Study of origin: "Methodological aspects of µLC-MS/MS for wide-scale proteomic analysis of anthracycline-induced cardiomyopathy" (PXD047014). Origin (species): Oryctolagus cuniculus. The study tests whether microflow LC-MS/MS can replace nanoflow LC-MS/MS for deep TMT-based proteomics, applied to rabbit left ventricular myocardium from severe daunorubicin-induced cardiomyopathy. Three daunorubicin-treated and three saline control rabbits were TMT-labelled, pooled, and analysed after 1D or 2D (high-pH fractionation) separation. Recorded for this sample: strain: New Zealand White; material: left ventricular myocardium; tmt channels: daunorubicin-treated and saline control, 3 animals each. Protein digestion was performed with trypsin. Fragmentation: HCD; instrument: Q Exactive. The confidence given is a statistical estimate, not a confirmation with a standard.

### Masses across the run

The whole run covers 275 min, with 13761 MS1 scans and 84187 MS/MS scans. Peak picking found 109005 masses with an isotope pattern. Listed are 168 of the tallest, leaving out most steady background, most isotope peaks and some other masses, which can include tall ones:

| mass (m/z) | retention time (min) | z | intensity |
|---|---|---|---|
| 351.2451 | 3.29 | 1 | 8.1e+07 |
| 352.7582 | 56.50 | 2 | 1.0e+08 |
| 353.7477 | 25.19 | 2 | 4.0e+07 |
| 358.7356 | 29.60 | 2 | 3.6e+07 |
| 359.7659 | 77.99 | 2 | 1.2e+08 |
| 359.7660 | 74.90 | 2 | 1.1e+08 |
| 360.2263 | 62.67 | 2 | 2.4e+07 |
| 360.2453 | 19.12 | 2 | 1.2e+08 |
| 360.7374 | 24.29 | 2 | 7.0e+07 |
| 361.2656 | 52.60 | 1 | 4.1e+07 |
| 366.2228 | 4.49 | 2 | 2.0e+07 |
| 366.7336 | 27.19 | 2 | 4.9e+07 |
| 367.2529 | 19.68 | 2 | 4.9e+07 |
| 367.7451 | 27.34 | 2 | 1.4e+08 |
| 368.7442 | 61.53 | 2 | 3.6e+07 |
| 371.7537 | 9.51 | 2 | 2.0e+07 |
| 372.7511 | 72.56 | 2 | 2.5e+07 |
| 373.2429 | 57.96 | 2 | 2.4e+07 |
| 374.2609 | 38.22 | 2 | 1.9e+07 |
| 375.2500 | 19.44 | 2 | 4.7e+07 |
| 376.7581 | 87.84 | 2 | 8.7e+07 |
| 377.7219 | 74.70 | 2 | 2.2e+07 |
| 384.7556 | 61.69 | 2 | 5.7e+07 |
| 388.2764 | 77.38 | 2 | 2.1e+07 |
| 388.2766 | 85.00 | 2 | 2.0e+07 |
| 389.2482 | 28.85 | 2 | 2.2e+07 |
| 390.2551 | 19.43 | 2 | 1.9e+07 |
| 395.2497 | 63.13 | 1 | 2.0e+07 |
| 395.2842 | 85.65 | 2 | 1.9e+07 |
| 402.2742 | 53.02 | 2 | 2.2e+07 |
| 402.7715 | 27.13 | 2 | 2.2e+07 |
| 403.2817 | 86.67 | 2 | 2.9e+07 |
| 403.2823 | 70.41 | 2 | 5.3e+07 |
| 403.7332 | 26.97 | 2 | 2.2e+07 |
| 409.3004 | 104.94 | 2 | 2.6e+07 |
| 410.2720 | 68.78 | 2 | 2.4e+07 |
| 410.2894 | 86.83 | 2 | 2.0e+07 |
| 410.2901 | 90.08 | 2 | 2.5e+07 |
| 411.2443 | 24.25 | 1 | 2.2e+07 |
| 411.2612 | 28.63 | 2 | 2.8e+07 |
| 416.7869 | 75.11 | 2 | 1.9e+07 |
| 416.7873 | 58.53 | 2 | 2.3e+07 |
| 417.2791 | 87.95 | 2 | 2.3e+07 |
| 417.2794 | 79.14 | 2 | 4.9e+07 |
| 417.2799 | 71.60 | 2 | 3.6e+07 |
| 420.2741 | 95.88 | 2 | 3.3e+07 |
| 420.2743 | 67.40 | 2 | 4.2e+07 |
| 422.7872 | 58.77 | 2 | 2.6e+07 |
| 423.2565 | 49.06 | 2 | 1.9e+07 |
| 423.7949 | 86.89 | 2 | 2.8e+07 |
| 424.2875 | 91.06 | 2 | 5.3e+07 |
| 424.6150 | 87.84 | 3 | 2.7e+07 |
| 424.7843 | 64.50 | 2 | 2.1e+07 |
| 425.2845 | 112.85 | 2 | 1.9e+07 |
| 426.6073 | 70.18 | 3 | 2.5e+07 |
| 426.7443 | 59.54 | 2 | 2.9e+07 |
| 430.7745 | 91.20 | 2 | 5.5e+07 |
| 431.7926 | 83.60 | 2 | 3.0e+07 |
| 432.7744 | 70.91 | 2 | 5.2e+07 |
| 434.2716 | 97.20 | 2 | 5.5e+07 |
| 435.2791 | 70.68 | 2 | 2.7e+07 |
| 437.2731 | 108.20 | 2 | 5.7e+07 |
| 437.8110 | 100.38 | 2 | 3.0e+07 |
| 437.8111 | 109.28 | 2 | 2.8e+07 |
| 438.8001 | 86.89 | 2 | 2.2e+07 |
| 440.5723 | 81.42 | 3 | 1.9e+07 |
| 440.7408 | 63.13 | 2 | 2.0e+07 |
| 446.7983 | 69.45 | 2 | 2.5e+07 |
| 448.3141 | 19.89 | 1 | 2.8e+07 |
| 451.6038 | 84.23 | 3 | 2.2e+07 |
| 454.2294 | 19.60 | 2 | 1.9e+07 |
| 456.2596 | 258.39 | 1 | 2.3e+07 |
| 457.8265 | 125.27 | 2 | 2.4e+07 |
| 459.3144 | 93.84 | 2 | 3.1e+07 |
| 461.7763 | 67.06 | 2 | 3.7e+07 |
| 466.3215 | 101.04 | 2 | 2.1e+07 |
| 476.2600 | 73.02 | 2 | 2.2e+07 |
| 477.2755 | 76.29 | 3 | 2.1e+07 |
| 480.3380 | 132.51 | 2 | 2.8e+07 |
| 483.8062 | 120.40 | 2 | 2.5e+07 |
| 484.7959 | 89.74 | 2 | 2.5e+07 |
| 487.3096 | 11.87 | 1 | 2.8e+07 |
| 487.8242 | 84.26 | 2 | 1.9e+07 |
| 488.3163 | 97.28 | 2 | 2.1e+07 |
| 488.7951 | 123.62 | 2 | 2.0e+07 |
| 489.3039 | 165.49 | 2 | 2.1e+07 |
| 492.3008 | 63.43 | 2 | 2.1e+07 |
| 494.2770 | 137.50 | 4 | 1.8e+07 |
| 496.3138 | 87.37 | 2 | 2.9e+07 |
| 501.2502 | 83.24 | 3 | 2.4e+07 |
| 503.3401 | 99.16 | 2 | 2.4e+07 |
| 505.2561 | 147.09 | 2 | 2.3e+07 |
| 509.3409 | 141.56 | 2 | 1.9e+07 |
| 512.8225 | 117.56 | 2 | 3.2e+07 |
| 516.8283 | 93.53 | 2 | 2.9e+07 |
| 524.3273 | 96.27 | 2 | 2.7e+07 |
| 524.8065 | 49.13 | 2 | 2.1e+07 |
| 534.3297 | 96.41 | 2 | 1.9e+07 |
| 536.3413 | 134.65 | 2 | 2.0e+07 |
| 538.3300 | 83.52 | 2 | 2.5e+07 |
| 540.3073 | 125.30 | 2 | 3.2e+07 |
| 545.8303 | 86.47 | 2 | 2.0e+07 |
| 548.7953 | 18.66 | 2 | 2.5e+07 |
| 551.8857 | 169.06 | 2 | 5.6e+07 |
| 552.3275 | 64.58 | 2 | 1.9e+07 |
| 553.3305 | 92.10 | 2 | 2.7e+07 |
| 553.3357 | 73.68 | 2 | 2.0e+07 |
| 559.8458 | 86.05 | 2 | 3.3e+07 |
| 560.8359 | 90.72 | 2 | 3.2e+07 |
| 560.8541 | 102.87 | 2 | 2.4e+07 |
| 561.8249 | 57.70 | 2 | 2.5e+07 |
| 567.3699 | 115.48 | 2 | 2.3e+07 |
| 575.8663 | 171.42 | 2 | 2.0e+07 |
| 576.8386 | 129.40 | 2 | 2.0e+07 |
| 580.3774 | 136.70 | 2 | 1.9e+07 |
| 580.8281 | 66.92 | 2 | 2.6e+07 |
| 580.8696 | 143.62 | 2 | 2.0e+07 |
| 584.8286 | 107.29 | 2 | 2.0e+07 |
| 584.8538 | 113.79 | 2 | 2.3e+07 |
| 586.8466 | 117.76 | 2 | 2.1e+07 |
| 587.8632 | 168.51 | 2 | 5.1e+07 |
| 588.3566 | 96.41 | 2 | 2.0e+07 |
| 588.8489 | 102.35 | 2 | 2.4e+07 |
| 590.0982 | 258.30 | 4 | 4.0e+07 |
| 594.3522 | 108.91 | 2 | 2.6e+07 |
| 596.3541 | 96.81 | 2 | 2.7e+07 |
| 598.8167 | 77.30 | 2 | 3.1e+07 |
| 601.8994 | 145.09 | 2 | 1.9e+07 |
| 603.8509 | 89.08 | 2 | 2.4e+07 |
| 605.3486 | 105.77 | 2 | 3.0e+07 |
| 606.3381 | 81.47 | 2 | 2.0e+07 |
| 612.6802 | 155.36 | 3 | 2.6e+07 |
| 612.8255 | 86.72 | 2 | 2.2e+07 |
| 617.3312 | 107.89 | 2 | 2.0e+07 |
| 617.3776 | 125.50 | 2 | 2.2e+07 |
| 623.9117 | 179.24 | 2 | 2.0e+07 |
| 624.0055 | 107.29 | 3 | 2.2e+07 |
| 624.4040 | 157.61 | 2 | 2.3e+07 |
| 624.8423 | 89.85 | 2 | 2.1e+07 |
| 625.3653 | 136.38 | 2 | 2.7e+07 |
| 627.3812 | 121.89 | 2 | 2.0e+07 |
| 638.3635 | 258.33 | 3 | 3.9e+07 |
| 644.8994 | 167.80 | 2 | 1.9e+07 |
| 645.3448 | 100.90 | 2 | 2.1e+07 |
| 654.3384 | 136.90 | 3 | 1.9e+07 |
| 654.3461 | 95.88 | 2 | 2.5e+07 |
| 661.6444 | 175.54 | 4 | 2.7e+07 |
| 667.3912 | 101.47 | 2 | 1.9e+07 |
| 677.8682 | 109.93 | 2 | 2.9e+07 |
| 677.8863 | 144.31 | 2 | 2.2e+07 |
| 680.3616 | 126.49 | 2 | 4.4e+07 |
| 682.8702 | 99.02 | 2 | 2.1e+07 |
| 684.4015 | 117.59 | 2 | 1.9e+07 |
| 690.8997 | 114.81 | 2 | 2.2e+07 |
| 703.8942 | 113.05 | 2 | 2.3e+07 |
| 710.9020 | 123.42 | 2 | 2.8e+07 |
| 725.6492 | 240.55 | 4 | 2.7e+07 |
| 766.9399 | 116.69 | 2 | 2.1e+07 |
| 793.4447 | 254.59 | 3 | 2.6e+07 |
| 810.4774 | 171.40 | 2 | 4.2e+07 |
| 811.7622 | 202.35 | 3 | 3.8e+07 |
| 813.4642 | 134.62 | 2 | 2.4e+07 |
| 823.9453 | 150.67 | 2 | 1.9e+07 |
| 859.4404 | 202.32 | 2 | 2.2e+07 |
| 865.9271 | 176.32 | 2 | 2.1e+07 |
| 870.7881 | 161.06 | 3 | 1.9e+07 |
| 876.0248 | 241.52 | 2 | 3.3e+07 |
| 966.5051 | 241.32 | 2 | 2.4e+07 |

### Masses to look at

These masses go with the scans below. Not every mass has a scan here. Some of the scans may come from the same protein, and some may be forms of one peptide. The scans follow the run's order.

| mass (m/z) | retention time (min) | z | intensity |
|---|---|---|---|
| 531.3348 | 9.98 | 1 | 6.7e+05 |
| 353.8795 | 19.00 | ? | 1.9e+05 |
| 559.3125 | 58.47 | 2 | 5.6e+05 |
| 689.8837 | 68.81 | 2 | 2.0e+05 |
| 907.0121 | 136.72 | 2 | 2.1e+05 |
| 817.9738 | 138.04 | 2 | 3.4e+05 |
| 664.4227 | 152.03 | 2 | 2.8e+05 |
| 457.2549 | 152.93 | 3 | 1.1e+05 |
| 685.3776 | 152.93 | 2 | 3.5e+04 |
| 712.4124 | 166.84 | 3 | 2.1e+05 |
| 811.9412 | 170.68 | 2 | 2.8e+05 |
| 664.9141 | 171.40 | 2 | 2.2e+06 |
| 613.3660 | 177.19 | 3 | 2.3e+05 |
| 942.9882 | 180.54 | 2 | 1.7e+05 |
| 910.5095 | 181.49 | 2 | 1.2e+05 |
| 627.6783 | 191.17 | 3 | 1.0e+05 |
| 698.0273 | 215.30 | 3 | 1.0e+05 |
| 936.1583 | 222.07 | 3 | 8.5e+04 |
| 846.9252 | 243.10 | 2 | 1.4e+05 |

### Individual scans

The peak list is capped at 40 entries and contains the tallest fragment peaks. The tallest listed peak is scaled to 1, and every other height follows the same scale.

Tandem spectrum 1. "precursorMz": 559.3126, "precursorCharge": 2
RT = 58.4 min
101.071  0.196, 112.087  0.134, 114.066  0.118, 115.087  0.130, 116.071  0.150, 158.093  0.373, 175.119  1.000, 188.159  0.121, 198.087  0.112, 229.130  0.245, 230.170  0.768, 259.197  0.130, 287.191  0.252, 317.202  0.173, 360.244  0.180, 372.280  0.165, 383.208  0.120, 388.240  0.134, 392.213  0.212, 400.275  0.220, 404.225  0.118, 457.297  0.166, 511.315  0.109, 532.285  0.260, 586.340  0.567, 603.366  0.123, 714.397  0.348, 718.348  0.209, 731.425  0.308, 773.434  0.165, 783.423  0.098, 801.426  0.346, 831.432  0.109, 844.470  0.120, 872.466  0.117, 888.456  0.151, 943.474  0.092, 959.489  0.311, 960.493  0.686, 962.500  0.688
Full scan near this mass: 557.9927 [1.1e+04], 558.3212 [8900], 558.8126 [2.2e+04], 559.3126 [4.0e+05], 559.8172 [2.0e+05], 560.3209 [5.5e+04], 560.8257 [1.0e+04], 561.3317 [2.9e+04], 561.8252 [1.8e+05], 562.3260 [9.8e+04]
Labelled peaks: 175.119 [y1 +R] | 404.225 [y4 +SAA] | 532.285 [y5 +Q] | 718.348 [y7 +GE] | 831.432 [y8 +L] | 287.191 [b1 +(tmt)-G] | 400.275 [b2 +L] | 457.297 [b3 +G] | 586.340 [b4 +E] | 714.397 [b5 +Q] | 801.426 [b6 +S] | 872.466 [b7 +A] | 158.093 [y1-17] | 229.130 [y2-17] | 783.423 [b6-18] | 259.197 [a1] | 372.280 [a2] | 773.434 [a6] | 844.470 [a7] | 101.071 [imm Q] | 112.087 [imm R-17] | 230.170 [tag ion]
Top hit: (tmt)-GLGEQSAAR
Confidence: firm, 99%
Source protein: Sorbin and SH3 domain containing 2 (SORBS2, A0A5F9C1X0)

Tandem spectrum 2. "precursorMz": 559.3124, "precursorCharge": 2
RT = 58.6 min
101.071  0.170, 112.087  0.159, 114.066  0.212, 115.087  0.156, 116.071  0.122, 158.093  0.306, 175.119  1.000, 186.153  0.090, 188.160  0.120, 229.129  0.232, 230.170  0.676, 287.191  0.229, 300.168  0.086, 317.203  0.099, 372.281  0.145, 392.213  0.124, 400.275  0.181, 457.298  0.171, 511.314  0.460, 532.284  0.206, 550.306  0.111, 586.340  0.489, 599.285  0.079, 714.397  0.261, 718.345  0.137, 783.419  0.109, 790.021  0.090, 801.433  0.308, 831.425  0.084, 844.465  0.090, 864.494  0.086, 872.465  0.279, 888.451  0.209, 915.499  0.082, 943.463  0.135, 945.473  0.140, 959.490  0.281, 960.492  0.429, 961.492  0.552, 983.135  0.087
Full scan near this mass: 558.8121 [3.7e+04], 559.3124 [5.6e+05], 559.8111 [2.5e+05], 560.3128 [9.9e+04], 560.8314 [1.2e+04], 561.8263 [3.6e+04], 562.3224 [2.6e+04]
The same precursor as scan 1 and at about the same time. Shared peaks include that scan's b4, b5, b6, b7, y1, y5, y7 and y8.
Labelled peaks: 175.119 [y1 +R] | 532.284 [y5] | 718.345 [y7 +GE] | 831.425 [y8 +L] | 287.191 [b1 +(tmt)-G] | 400.275 [b2 +L] | 457.298 [b3 +G] | 586.340 [b4 +E] | 714.397 [b5 +Q] | 801.433 [b6 +S] | 872.465 [b7 +A] | 158.093 [y1-17] | 229.129 [y2-17] | 300.168 [y3-17] | 783.419 [b6-18] | 372.281 [a2] | 550.306 [parent-18^2] | 101.071 [imm Q] | 112.087 [imm R-17] | 230.170 [tag ion]
Top hit: (tmt)-GLGEQSAAR
Confidence: firm, 99%
Source protein: Sorbin and SH3 domain containing 2 (SORBS2, A0A5F9C1X0)

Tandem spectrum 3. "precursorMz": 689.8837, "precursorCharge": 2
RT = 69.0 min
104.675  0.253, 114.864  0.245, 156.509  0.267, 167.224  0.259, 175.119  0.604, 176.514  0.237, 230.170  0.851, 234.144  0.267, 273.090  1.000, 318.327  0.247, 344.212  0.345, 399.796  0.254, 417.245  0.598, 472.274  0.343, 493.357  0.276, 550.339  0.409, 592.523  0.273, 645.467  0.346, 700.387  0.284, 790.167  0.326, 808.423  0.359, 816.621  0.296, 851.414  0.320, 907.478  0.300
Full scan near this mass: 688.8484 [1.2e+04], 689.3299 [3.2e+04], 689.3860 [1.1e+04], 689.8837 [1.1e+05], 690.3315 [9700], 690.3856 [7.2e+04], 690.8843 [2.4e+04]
Labelled peaks: 550.339 [y3 +SSK(tmt)] | 808.423 [y5 +EE] | 907.478 [y6 +V] | 344.212 [b1 +(tmt)-N] | 472.274 [b2 +Q] | 700.387 [b4 +VE] | 230.170 [tag ion]
Top hit: (tmt)-NQVEESSK(tmt)
Confidence: firm, 99%
Source protein: Sarcolemmal membrane-associated protein (SLMAP, Q28623)

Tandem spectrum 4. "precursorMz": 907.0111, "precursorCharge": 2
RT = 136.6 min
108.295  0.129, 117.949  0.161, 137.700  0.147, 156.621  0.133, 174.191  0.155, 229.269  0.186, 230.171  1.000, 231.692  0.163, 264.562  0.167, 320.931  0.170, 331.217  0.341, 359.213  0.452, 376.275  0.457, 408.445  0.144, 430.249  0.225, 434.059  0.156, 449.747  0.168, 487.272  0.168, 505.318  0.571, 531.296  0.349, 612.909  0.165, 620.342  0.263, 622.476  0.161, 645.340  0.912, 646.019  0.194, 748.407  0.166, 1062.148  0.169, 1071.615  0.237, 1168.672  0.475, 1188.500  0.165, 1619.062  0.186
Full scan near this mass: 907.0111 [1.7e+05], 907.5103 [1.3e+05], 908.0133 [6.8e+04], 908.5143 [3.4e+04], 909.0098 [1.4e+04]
Labelled peaks: 376.275 [y1 +K(tmt)] | 505.318 [y2 +E] | 620.342 [y3 +D] | 748.407 [y4 +Q] | 1071.615 [y7 +PII] | 1168.672 [y8 +P] | 359.213 [b1 +(tmt)-E] | 430.249 [b2 +A] | 531.296 [b3 +T] | 645.340 [b4 +N] | 331.217 [a1] | 230.171 [tag ion]
Top hit: (tmt)-EATNPPIIQDEK(tmt)
Confidence: firm, 99%
Source protein: Protein disulfide-isomerase (PDIA3, B7NZF1)

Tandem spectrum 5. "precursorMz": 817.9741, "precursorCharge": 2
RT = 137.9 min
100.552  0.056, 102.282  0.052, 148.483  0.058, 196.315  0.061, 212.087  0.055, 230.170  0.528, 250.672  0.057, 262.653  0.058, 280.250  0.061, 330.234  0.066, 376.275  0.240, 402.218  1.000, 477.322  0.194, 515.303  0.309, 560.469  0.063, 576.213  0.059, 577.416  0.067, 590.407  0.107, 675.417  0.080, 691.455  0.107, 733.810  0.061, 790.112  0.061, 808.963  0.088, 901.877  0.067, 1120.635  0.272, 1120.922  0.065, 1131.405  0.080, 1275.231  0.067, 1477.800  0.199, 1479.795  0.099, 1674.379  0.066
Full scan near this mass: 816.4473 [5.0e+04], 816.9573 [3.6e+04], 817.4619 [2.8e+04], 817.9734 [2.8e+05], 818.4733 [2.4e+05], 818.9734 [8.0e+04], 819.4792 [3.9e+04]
Labelled peaks: 376.275 [y1 +K(tmt)] | 477.322 [y2 +T] | 590.407 [y3 +L] | 691.455 [y4 +T] | 1120.635 [y9] | 402.218 [b2 +(tmt)-GD] | 515.303 [b3 +L] | 808.963 [parent-18^2] | 230.170 [tag ion]
Top hit: (tmt)-GDLPGSSTTLTK(tmt)
Confidence: firm, 99%
Source protein: Sorbin and SH3 domain containing 2 (SORBS2, A0A5F9C1X0)

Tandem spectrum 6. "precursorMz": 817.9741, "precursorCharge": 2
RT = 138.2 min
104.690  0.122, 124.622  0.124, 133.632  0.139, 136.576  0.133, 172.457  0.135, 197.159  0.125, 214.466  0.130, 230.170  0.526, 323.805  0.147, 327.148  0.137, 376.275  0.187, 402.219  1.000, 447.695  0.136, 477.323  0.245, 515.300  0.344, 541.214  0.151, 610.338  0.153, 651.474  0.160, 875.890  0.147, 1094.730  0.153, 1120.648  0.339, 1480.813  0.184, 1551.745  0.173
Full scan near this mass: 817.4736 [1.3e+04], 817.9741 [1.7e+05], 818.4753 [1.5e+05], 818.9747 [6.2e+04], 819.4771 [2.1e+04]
Same precursor as scan 5 and at about the same time. The peaks in common include scan 5's b2, b3, y1, y2 and y9.
Labelled peaks: 376.275 [y1 +K(tmt)] | 477.323 [y2 +T] | 1120.648 [y9] | 402.219 [b2 +(tmt)-GD] | 515.300 [b3 +L] | 230.170 [tag ion]
Top hit: (tmt)-GDLPGSSTTLTK(tmt)
Confidence: good, 90%
Source protein: Sorbin and SH3 domain containing 2 (SORBS2, A0A5F9C1X0)

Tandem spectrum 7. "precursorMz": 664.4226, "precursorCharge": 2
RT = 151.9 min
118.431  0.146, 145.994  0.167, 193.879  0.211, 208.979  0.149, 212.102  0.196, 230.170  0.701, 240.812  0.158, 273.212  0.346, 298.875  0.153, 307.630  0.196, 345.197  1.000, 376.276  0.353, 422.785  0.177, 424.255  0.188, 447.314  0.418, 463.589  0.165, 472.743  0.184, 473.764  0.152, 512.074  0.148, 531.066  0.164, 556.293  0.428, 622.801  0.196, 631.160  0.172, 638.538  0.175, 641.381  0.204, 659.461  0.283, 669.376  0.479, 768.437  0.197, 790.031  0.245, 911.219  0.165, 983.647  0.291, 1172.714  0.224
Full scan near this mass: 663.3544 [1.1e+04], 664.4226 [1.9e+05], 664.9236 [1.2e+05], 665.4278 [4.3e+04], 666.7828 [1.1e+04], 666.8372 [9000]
Labelled peaks: 376.276 [y1 +K(tmt)] | 447.314 [y2 +A] | 659.461 [y4 +VI] | 983.647 [y7 +PNI] | 345.197 [b1 +(tmt)-D] | 556.293 [b3 +PN] | 669.376 [b4 +I] | 641.381 [a4] | 212.102 [internal PN] | 424.255 [internal PNIV] | 230.170 [tag ion]
Top hit: (tmt)-DPNIVIAK(tmt)
Confidence: firm, 99%
Source protein: Protein disulfide-isomerase (PDIA3, B7NZF1)

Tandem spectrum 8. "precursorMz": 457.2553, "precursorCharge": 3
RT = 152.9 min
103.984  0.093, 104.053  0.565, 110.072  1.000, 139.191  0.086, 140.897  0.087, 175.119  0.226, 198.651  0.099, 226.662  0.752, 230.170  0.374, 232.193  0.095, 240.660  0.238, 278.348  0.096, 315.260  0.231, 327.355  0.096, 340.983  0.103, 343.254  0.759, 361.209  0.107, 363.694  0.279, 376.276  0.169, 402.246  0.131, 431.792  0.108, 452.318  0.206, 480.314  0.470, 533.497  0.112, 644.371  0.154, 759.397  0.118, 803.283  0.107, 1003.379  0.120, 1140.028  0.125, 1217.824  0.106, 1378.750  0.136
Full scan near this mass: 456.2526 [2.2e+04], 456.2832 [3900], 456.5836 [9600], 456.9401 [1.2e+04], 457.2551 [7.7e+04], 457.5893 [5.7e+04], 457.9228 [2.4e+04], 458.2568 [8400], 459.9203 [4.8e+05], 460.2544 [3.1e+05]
Labelled peaks: 175.119 [y1 +R] | 402.246 [y3 +NL] | 644.371 [y5 +IE] | 759.397 [y6 +D] | 343.254 [b1 +(tmt)-L] | 480.314 [b2 +H] | 240.660 [b2^2] | 363.694 [b4^2 +MD] | 315.260 [a1] | 452.318 [a2] | 104.053 [imm M] | 110.072 [imm H] | 230.170 [tag ion]
Top hit: (tmt)-LHMDIENLR
Confidence: firm, 99%
Source protein: Sarcolemmal membrane-associated protein (SLMAP, Q28623)

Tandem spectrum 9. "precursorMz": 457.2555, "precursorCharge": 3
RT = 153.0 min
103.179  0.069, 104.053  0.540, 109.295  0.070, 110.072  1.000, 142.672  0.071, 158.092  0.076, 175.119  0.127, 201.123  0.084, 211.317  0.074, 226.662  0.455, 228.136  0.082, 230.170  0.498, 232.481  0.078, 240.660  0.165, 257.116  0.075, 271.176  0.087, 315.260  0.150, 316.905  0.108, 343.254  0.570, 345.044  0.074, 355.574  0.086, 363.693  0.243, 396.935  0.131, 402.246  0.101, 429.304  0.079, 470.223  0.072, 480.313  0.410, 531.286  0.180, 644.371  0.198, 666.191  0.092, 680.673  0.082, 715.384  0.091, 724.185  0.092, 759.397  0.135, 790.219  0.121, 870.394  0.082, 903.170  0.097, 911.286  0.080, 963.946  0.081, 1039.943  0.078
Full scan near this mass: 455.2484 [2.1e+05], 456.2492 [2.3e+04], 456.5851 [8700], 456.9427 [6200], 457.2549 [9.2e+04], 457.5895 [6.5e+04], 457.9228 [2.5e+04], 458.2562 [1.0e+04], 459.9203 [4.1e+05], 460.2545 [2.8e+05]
The same precursor as scan 8 and at about the same time. Recurring here: scan 8's b1, b2, b2^2, b4^2, y1, y3, y5 and y6.
Labelled peaks: 175.119 [y1 +R] | 402.246 [y3 +NL] | 531.286 [y4 +E] | 644.371 [y5 +I] | 759.397 [y6 +D] | 343.254 [b1 +(tmt)-L] | 480.313 [b2 +H] | 240.660 [b2^2] | 363.693 [b4^2 +MD] | 158.092 [y1-17] | 271.176 [y2-17] | 315.260 [a1] | 228.136 [internal NL] | 104.053 [imm M] | 110.072 [imm H] | 230.170 [tag ion]
Top hit: (tmt)-LHMDIENLR
Confidence: firm, 99%
Source protein: Sarcolemmal membrane-associated protein (SLMAP, Q28623)

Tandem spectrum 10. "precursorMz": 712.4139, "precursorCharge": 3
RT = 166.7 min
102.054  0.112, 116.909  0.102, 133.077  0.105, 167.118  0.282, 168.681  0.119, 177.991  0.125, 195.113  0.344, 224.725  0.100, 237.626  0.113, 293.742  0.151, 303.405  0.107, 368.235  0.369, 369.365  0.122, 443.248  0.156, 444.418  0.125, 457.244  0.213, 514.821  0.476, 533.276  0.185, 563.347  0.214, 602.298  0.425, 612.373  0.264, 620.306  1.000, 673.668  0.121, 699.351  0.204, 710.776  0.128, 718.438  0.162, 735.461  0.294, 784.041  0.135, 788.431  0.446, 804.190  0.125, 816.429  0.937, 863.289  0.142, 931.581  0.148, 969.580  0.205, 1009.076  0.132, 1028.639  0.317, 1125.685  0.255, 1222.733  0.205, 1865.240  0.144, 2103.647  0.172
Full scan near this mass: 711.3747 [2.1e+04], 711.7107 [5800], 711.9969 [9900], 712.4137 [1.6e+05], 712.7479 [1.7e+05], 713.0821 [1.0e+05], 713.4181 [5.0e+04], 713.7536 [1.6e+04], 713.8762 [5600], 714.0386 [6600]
Labelled peaks: 735.461 [y6] | 368.235 [y6^2] | 931.581 [y8 +PV] | 1028.639 [y9 +P] | 514.821 [y9^2] | 1125.685 [y10 +P] | 563.347 [y10^2] | 1222.733 [y11 +P] | 533.276 [b3 +(tmt)-DTS] | 620.306 [b4 +S] | 816.429 [b6 +PV] | 718.438 [y6-17] | 602.298 [b4-18] | 699.351 [b5-18] | 788.431 [a6] | 167.118 [internal PP-28] | 195.113 [internal PP]
Top hit: (tmt)-DTSSPVPPPPPVPPLRPR
Confidence: good, 90%
Source protein: Sorbin and SH3 domain containing 2 (SORBS2, A0A5F9C1X0)

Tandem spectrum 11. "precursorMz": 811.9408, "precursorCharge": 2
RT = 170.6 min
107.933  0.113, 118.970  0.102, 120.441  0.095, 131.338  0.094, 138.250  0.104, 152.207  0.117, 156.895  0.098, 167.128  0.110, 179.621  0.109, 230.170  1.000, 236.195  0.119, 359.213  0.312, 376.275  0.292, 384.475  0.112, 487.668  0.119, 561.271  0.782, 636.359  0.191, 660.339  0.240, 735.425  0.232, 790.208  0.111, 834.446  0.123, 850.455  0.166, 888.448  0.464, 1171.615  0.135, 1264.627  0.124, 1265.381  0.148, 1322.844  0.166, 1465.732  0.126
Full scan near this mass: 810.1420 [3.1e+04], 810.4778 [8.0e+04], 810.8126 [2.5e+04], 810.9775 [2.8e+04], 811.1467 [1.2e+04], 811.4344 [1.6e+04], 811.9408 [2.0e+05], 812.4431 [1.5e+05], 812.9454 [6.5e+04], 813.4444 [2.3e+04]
Labelled peaks: 376.275 [y1 +K(tmt)] | 636.359 [y3 +ME] | 735.425 [y4 +V] | 850.455 [y5 +D] | 359.213 [b1 +(tmt)-E] | 561.271 [b3 +SD] | 660.339 [b4 +V] | 888.448 [b6 +ID] | 230.170 [tag ion]
Top hit: (tmt)-ESDVIDVMEK(tmt)
Confidence: firm, 99%
Source protein: Sorbin and SH3 domain containing 2 (SORBS2, A0A5F9C1X0)

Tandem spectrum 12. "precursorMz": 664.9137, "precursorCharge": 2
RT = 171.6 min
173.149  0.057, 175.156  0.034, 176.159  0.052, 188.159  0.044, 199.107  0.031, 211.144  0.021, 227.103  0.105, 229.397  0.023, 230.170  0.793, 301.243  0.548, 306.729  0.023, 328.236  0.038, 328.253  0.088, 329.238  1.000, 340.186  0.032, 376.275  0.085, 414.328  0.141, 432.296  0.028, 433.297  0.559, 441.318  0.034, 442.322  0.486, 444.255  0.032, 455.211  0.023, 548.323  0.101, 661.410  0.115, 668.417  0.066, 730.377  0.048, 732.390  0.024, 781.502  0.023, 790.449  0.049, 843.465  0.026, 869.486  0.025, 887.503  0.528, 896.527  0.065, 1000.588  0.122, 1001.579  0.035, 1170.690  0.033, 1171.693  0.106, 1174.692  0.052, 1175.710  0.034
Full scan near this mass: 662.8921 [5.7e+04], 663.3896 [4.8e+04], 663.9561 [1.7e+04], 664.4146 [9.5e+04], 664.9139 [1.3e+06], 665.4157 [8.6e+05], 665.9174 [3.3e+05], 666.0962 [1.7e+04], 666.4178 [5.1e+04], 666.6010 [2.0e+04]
Labelled peaks: 376.275 [y1 +K(tmt)] | 433.297 [y2 +G] | 548.323 [y3 +D] | 661.410 [y4 +L] | 1000.588 [y7 +PEI] | 329.238 [b1 +(tmt)-V] | 668.417 [b4 +PEI] | 781.502 [b5 +L] | 896.527 [b6 +D] | 301.243 [a1] | 199.107 [internal PE-28] | 227.103 [internal PE] | 340.186 [internal PEI] | 230.170 [tag ion]
Top hit: (tmt)-VPEILDGK(tmt)
Confidence: tentative, 40%

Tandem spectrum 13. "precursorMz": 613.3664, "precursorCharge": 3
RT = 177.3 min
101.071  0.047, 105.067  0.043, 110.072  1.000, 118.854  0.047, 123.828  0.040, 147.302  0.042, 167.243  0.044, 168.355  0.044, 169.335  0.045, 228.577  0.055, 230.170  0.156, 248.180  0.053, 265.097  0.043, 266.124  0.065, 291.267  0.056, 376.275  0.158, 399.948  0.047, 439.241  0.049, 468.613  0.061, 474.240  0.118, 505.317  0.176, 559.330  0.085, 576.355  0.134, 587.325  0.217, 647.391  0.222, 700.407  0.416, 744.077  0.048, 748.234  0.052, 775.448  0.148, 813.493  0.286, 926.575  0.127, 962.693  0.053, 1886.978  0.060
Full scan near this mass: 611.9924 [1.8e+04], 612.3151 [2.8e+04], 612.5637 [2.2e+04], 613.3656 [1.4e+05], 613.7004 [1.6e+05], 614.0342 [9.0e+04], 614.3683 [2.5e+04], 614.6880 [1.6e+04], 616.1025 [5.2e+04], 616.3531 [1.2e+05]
Labelled peaks: 376.275 [y1 +K(tmt)] | 505.317 [y2 +E] | 576.355 [y3 +A] | 647.391 [y4 +A] | 775.448 [y5 +Q] | 474.240 [b2 +(tmt)-DE] | 587.325 [b3 +I] | 700.407 [b4 +L] | 813.493 [b5 +L] | 926.575 [b6 +L] | 559.330 [a3] | 266.124 [internal HQ] | 101.071 [imm Q] | 110.072 [imm H] | 230.170 [tag ion]
Top hit: (tmt)-DEILLLHQAAEK(tmt)
Confidence: firm, 99%
Source protein: Sarcolemmal membrane-associated protein (SLMAP, Q28623)

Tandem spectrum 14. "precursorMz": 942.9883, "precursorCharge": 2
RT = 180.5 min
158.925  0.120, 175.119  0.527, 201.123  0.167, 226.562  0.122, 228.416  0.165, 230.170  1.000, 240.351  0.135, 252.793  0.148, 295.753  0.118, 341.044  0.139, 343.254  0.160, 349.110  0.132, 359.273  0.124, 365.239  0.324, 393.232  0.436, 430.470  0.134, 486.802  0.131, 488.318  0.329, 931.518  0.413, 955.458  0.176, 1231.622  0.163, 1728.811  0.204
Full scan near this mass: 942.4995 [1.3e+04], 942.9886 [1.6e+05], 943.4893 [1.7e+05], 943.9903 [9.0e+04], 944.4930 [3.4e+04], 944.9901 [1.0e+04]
Labelled peaks: 175.119 [y1 +R] | 488.318 [y4 +LSL] | 931.518 [y8] | 1231.622 [y11 +NAD] | 393.232 [b1 +(tmt)-Y] | 365.239 [a1] | 201.123 [internal LS] | 230.170 [tag ion]
Top hit: (tmt)-YNFNADTNVELSLR
Confidence: good, 90%
Source protein: Sorbin and SH3 domain containing 2 (SORBS2, A0A5F9C1X0)

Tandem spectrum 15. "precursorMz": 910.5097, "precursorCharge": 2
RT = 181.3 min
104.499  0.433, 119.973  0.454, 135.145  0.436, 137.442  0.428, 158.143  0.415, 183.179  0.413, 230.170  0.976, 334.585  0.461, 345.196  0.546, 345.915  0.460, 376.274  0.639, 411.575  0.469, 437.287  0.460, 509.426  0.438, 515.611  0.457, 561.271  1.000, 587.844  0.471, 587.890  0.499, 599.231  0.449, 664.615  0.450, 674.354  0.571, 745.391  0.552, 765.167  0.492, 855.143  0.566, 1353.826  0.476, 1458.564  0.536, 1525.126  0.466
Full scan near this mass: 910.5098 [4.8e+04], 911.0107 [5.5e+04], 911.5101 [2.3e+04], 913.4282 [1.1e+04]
Labelled peaks: 376.274 [y1 +K(tmt)] | 345.196 [b1 +(tmt)-D] | 561.271 [b3 +TD] | 674.354 [b4 +I] | 745.391 [b5 +A] | 230.170 [tag ion]
Top hit: (tmt)-DTDIASLQEELK(tmt)
Confidence: good, 90%
Source protein: Sarcolemmal membrane-associated protein (SLMAP, Q28623)

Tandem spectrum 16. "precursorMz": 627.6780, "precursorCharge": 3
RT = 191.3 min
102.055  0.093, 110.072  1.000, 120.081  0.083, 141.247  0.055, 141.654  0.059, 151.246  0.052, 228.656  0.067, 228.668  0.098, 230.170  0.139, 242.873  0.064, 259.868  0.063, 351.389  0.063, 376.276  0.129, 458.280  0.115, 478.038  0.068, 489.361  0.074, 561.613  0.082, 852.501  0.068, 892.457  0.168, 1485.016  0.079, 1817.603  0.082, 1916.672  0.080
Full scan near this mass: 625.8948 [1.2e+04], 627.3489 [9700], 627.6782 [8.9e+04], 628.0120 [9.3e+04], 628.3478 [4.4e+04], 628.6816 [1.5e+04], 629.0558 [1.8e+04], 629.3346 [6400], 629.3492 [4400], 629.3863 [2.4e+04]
Labelled peaks: 376.276 [y1 +K(tmt)] | 489.361 [y2 +L] | 852.501 [y5 +SEF] | 458.280 [b2 +(tmt)-DL] | 892.457 [b6] | 102.055 [imm E] | 110.072 [imm H] | 120.081 [imm F] | 230.170 [tag ion]
Top hit: (tmt)-DLFSEAHSEFLK(tmt)
Confidence: good, 90%
Source protein: Protein disulfide-isomerase (PDIA3, B7NZF1)

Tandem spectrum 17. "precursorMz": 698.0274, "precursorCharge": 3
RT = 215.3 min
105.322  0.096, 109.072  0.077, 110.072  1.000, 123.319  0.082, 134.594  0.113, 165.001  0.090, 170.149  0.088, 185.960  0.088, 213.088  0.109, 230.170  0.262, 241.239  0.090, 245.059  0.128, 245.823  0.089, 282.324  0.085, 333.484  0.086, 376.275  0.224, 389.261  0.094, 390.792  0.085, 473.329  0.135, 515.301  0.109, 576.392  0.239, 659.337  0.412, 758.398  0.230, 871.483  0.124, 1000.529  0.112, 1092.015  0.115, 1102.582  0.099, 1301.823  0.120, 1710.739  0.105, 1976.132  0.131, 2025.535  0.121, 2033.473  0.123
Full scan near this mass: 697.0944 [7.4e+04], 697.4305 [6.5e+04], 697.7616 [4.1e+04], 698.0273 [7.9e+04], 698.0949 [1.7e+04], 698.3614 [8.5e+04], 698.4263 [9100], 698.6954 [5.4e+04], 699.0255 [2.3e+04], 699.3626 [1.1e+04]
Labelled peaks: 376.275 [y1 +K(tmt)] | 576.392 [y3 +SL] | 659.337 [b3 +(tmt)-EWN] | 758.398 [b4 +V] | 871.483 [b5 +L] | 1000.529 [b6 +E] | 110.072 [imm H] | 230.170 [tag ion]
Top hit: (tmt)-EWNVLETEC(mmts)HSLK(tmt)
Confidence: firm, 99%
Source protein: Sarcolemmal membrane-associated protein (SLMAP, Q28623)

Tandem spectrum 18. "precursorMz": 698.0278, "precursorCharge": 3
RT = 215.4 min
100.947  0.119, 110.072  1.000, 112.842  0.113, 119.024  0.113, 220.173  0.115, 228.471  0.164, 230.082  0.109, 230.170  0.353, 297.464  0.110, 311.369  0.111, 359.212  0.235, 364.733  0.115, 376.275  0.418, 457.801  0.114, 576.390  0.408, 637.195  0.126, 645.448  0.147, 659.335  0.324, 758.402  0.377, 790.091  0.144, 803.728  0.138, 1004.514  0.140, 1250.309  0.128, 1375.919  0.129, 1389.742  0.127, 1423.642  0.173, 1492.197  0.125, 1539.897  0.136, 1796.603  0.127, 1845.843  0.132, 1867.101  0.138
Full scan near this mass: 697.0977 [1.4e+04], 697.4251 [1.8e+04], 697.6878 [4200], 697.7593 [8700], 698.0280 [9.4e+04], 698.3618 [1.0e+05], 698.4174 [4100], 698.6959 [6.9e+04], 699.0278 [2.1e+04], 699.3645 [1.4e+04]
The same precursor as scan 17 and at about the same time. Shared peaks include that scan's b3, b4, y1 and y3.
Labelled peaks: 376.275 [y1 +K(tmt)] | 576.390 [y3 +SL] | 359.212 [b1 +(tmt)-E] | 659.335 [b3 +WN] | 758.402 [b4 +V] | 110.072 [imm H] | 230.170 [tag ion]
Top hit: (tmt)-EWNVLETEC(mmts)HSLK(tmt)
Confidence: good, 90%
Source protein: Sarcolemmal membrane-associated protein (SLMAP, Q28623)

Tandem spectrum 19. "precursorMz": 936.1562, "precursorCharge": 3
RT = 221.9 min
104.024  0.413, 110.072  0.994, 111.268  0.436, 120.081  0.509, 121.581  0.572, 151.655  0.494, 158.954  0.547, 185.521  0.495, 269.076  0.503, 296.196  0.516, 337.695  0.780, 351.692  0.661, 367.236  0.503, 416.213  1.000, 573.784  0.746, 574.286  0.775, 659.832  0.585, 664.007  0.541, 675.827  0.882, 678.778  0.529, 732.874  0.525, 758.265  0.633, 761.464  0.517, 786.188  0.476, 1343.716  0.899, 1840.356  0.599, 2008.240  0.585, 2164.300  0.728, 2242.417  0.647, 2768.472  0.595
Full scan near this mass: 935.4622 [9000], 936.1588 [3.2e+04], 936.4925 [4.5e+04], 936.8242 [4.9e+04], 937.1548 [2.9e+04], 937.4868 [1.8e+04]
Labelled peaks: 1343.716 [y13] | 351.692 [b4^2] | 416.213 [b5^2 +E] | 573.784 [b8^2 +LSD] | 675.827 [b10^2 +FG] | 296.196 [internal VPV] | 367.236 [internal PVVA] | 110.072 [imm H] | 120.081 [imm F] | 574.286 [b8^2 isotope]
Top hit: (tmt)-TFSHELSDFGLESSTGEVPVVAIR
Confidence: tentative, 60%
Source protein: Protein disulfide-isomerase (PDIA3, B7NZF1), if the peptide is right

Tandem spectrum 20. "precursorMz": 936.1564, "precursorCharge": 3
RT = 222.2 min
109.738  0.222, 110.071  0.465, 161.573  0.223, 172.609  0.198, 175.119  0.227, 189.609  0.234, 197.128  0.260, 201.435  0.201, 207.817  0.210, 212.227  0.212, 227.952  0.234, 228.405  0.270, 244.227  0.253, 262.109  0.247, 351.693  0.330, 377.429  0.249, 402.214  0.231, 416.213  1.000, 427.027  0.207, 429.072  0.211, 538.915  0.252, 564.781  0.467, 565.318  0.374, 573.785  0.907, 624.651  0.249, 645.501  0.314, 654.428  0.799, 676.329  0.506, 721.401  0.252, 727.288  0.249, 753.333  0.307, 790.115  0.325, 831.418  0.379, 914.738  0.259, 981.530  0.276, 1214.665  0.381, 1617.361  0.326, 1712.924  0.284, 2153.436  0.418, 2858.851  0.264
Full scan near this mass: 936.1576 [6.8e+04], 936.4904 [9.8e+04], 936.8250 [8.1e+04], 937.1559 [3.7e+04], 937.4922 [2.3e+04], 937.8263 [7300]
Labelled peaks: 175.119 [y1 +R] | 654.428 [y6] | 1214.665 [y12] | 565.318 [b3 +(tmt)-TFS] | 351.693 [b4^2 +H] | 831.418 [b5 +E] | 416.213 [b5^2] | 573.785 [b8^2 +LSD] | 564.781 [b8-18^2] | 197.128 [internal VP] | 110.071 [imm H]
Top hit: (tmt)-TFSHELSDFGLESSTGEVPVVAIR
Confidence: good, 90%
Source protein: Protein disulfide-isomerase (PDIA3, B7NZF1)

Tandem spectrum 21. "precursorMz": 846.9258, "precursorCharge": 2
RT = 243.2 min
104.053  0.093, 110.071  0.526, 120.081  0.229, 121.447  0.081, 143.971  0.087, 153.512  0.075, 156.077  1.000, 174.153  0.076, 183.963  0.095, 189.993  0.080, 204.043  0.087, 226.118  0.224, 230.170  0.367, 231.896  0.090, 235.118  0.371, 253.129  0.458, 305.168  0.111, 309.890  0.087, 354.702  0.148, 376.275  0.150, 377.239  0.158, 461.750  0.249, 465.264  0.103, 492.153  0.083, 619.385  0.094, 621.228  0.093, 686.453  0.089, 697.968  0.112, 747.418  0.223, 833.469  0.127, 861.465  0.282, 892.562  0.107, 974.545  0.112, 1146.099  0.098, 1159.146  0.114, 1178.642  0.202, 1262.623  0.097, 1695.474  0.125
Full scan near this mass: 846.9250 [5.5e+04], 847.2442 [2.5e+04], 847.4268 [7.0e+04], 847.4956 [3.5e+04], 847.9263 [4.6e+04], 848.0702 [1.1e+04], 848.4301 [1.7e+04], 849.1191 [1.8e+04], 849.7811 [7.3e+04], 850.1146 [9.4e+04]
Labelled peaks: 156.077 [y1 +H] | 253.129 [y2 +P] | 377.239 [b1 +(tmt)-F] | 747.418 [b4 +IQE] | 861.465 [b5 +N] | 974.545 [b6 +I] | 1178.642 [b8 +FG] | 235.118 [y2-18] | 833.469 [a5] | 110.071 [imm H] | 120.081 [imm F] | 230.170 [tag ion]
Top hit: (tmt)-FIQENIFGIC(mmts)PH
Confidence: firm, 99%
Source protein: Protein disulfide-isomerase (PDIA3, B7NZF1)

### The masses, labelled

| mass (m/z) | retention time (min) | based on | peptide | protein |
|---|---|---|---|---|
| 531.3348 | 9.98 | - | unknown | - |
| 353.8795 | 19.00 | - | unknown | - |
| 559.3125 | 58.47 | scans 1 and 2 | (tmt)-GLGEQSAAR | SORBS2 |
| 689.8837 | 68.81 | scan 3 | (tmt)-NQVEESSK(tmt) | SLMAP |
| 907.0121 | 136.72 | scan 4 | (tmt)-EATNPPIIQDEK(tmt) | PDIA3 |
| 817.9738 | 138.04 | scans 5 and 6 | (tmt)-GDLPGSSTTLTK(tmt) | SORBS2 |
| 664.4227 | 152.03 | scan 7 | (tmt)-DPNIVIAK(tmt) | PDIA3 |
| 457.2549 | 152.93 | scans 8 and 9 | (tmt)-LHMDIENLR | SLMAP |
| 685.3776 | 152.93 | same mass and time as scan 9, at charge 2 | (tmt)-LHMDIENLR | SLMAP |
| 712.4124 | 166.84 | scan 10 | (tmt)-DTSSPVPPPPPVPPLRPR | SORBS2 |
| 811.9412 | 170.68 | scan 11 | (tmt)-ESDVIDVMEK(tmt) | SORBS2 |
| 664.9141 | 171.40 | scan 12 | (tmt)-VPEILDGK(tmt) (only a guess) | - |
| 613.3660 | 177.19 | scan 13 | (tmt)-DEILLLHQAAEK(tmt) | SLMAP |
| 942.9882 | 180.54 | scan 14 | (tmt)-YNFNADTNVELSLR | SORBS2 |
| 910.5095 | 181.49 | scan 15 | (tmt)-DTDIASLQEELK(tmt) | SLMAP |
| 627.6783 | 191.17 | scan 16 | (tmt)-DLFSEAHSEFLK(tmt) | PDIA3 |
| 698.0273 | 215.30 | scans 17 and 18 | (tmt)-EWNVLETEC(mmts)HSLK(tmt) | SLMAP |
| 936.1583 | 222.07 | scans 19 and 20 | (tmt)-TFSHELSDFGLESSTGEVPVVAIR | PDIA3 |
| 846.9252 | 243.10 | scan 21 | (tmt)-FIQENIFGIC(mmts)PH | PDIA3 |

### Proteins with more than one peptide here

- Scans 1, 2, 5, 6, 10, 11 and 14: 5 peptides of Sorbin and SH3 domain containing 2 (SORBS2, A0A5F9C1X0). These scans cover residues 240-257, 442-450, 456-467, 594-607 and 711-720 of its 747 residues.
- Scans 3, 8, 9, 13, 15, 17 and 18: 5 peptides of Sarcolemmal membrane-associated protein (SLMAP, Q28623). These scans cover residues 478-485, 497-505, 524-535, 541-552 and 607-619 of its 771 residues.
- Scans 4, 7, 16, 20 and 21: 5 peptides of Protein disulfide-isomerase (PDIA3, B7NZF1). These scans cover residues 159-170, 232-243, 303-326, 423-430 and 480-491 of its 502 residues. Scan 19 may belong here too.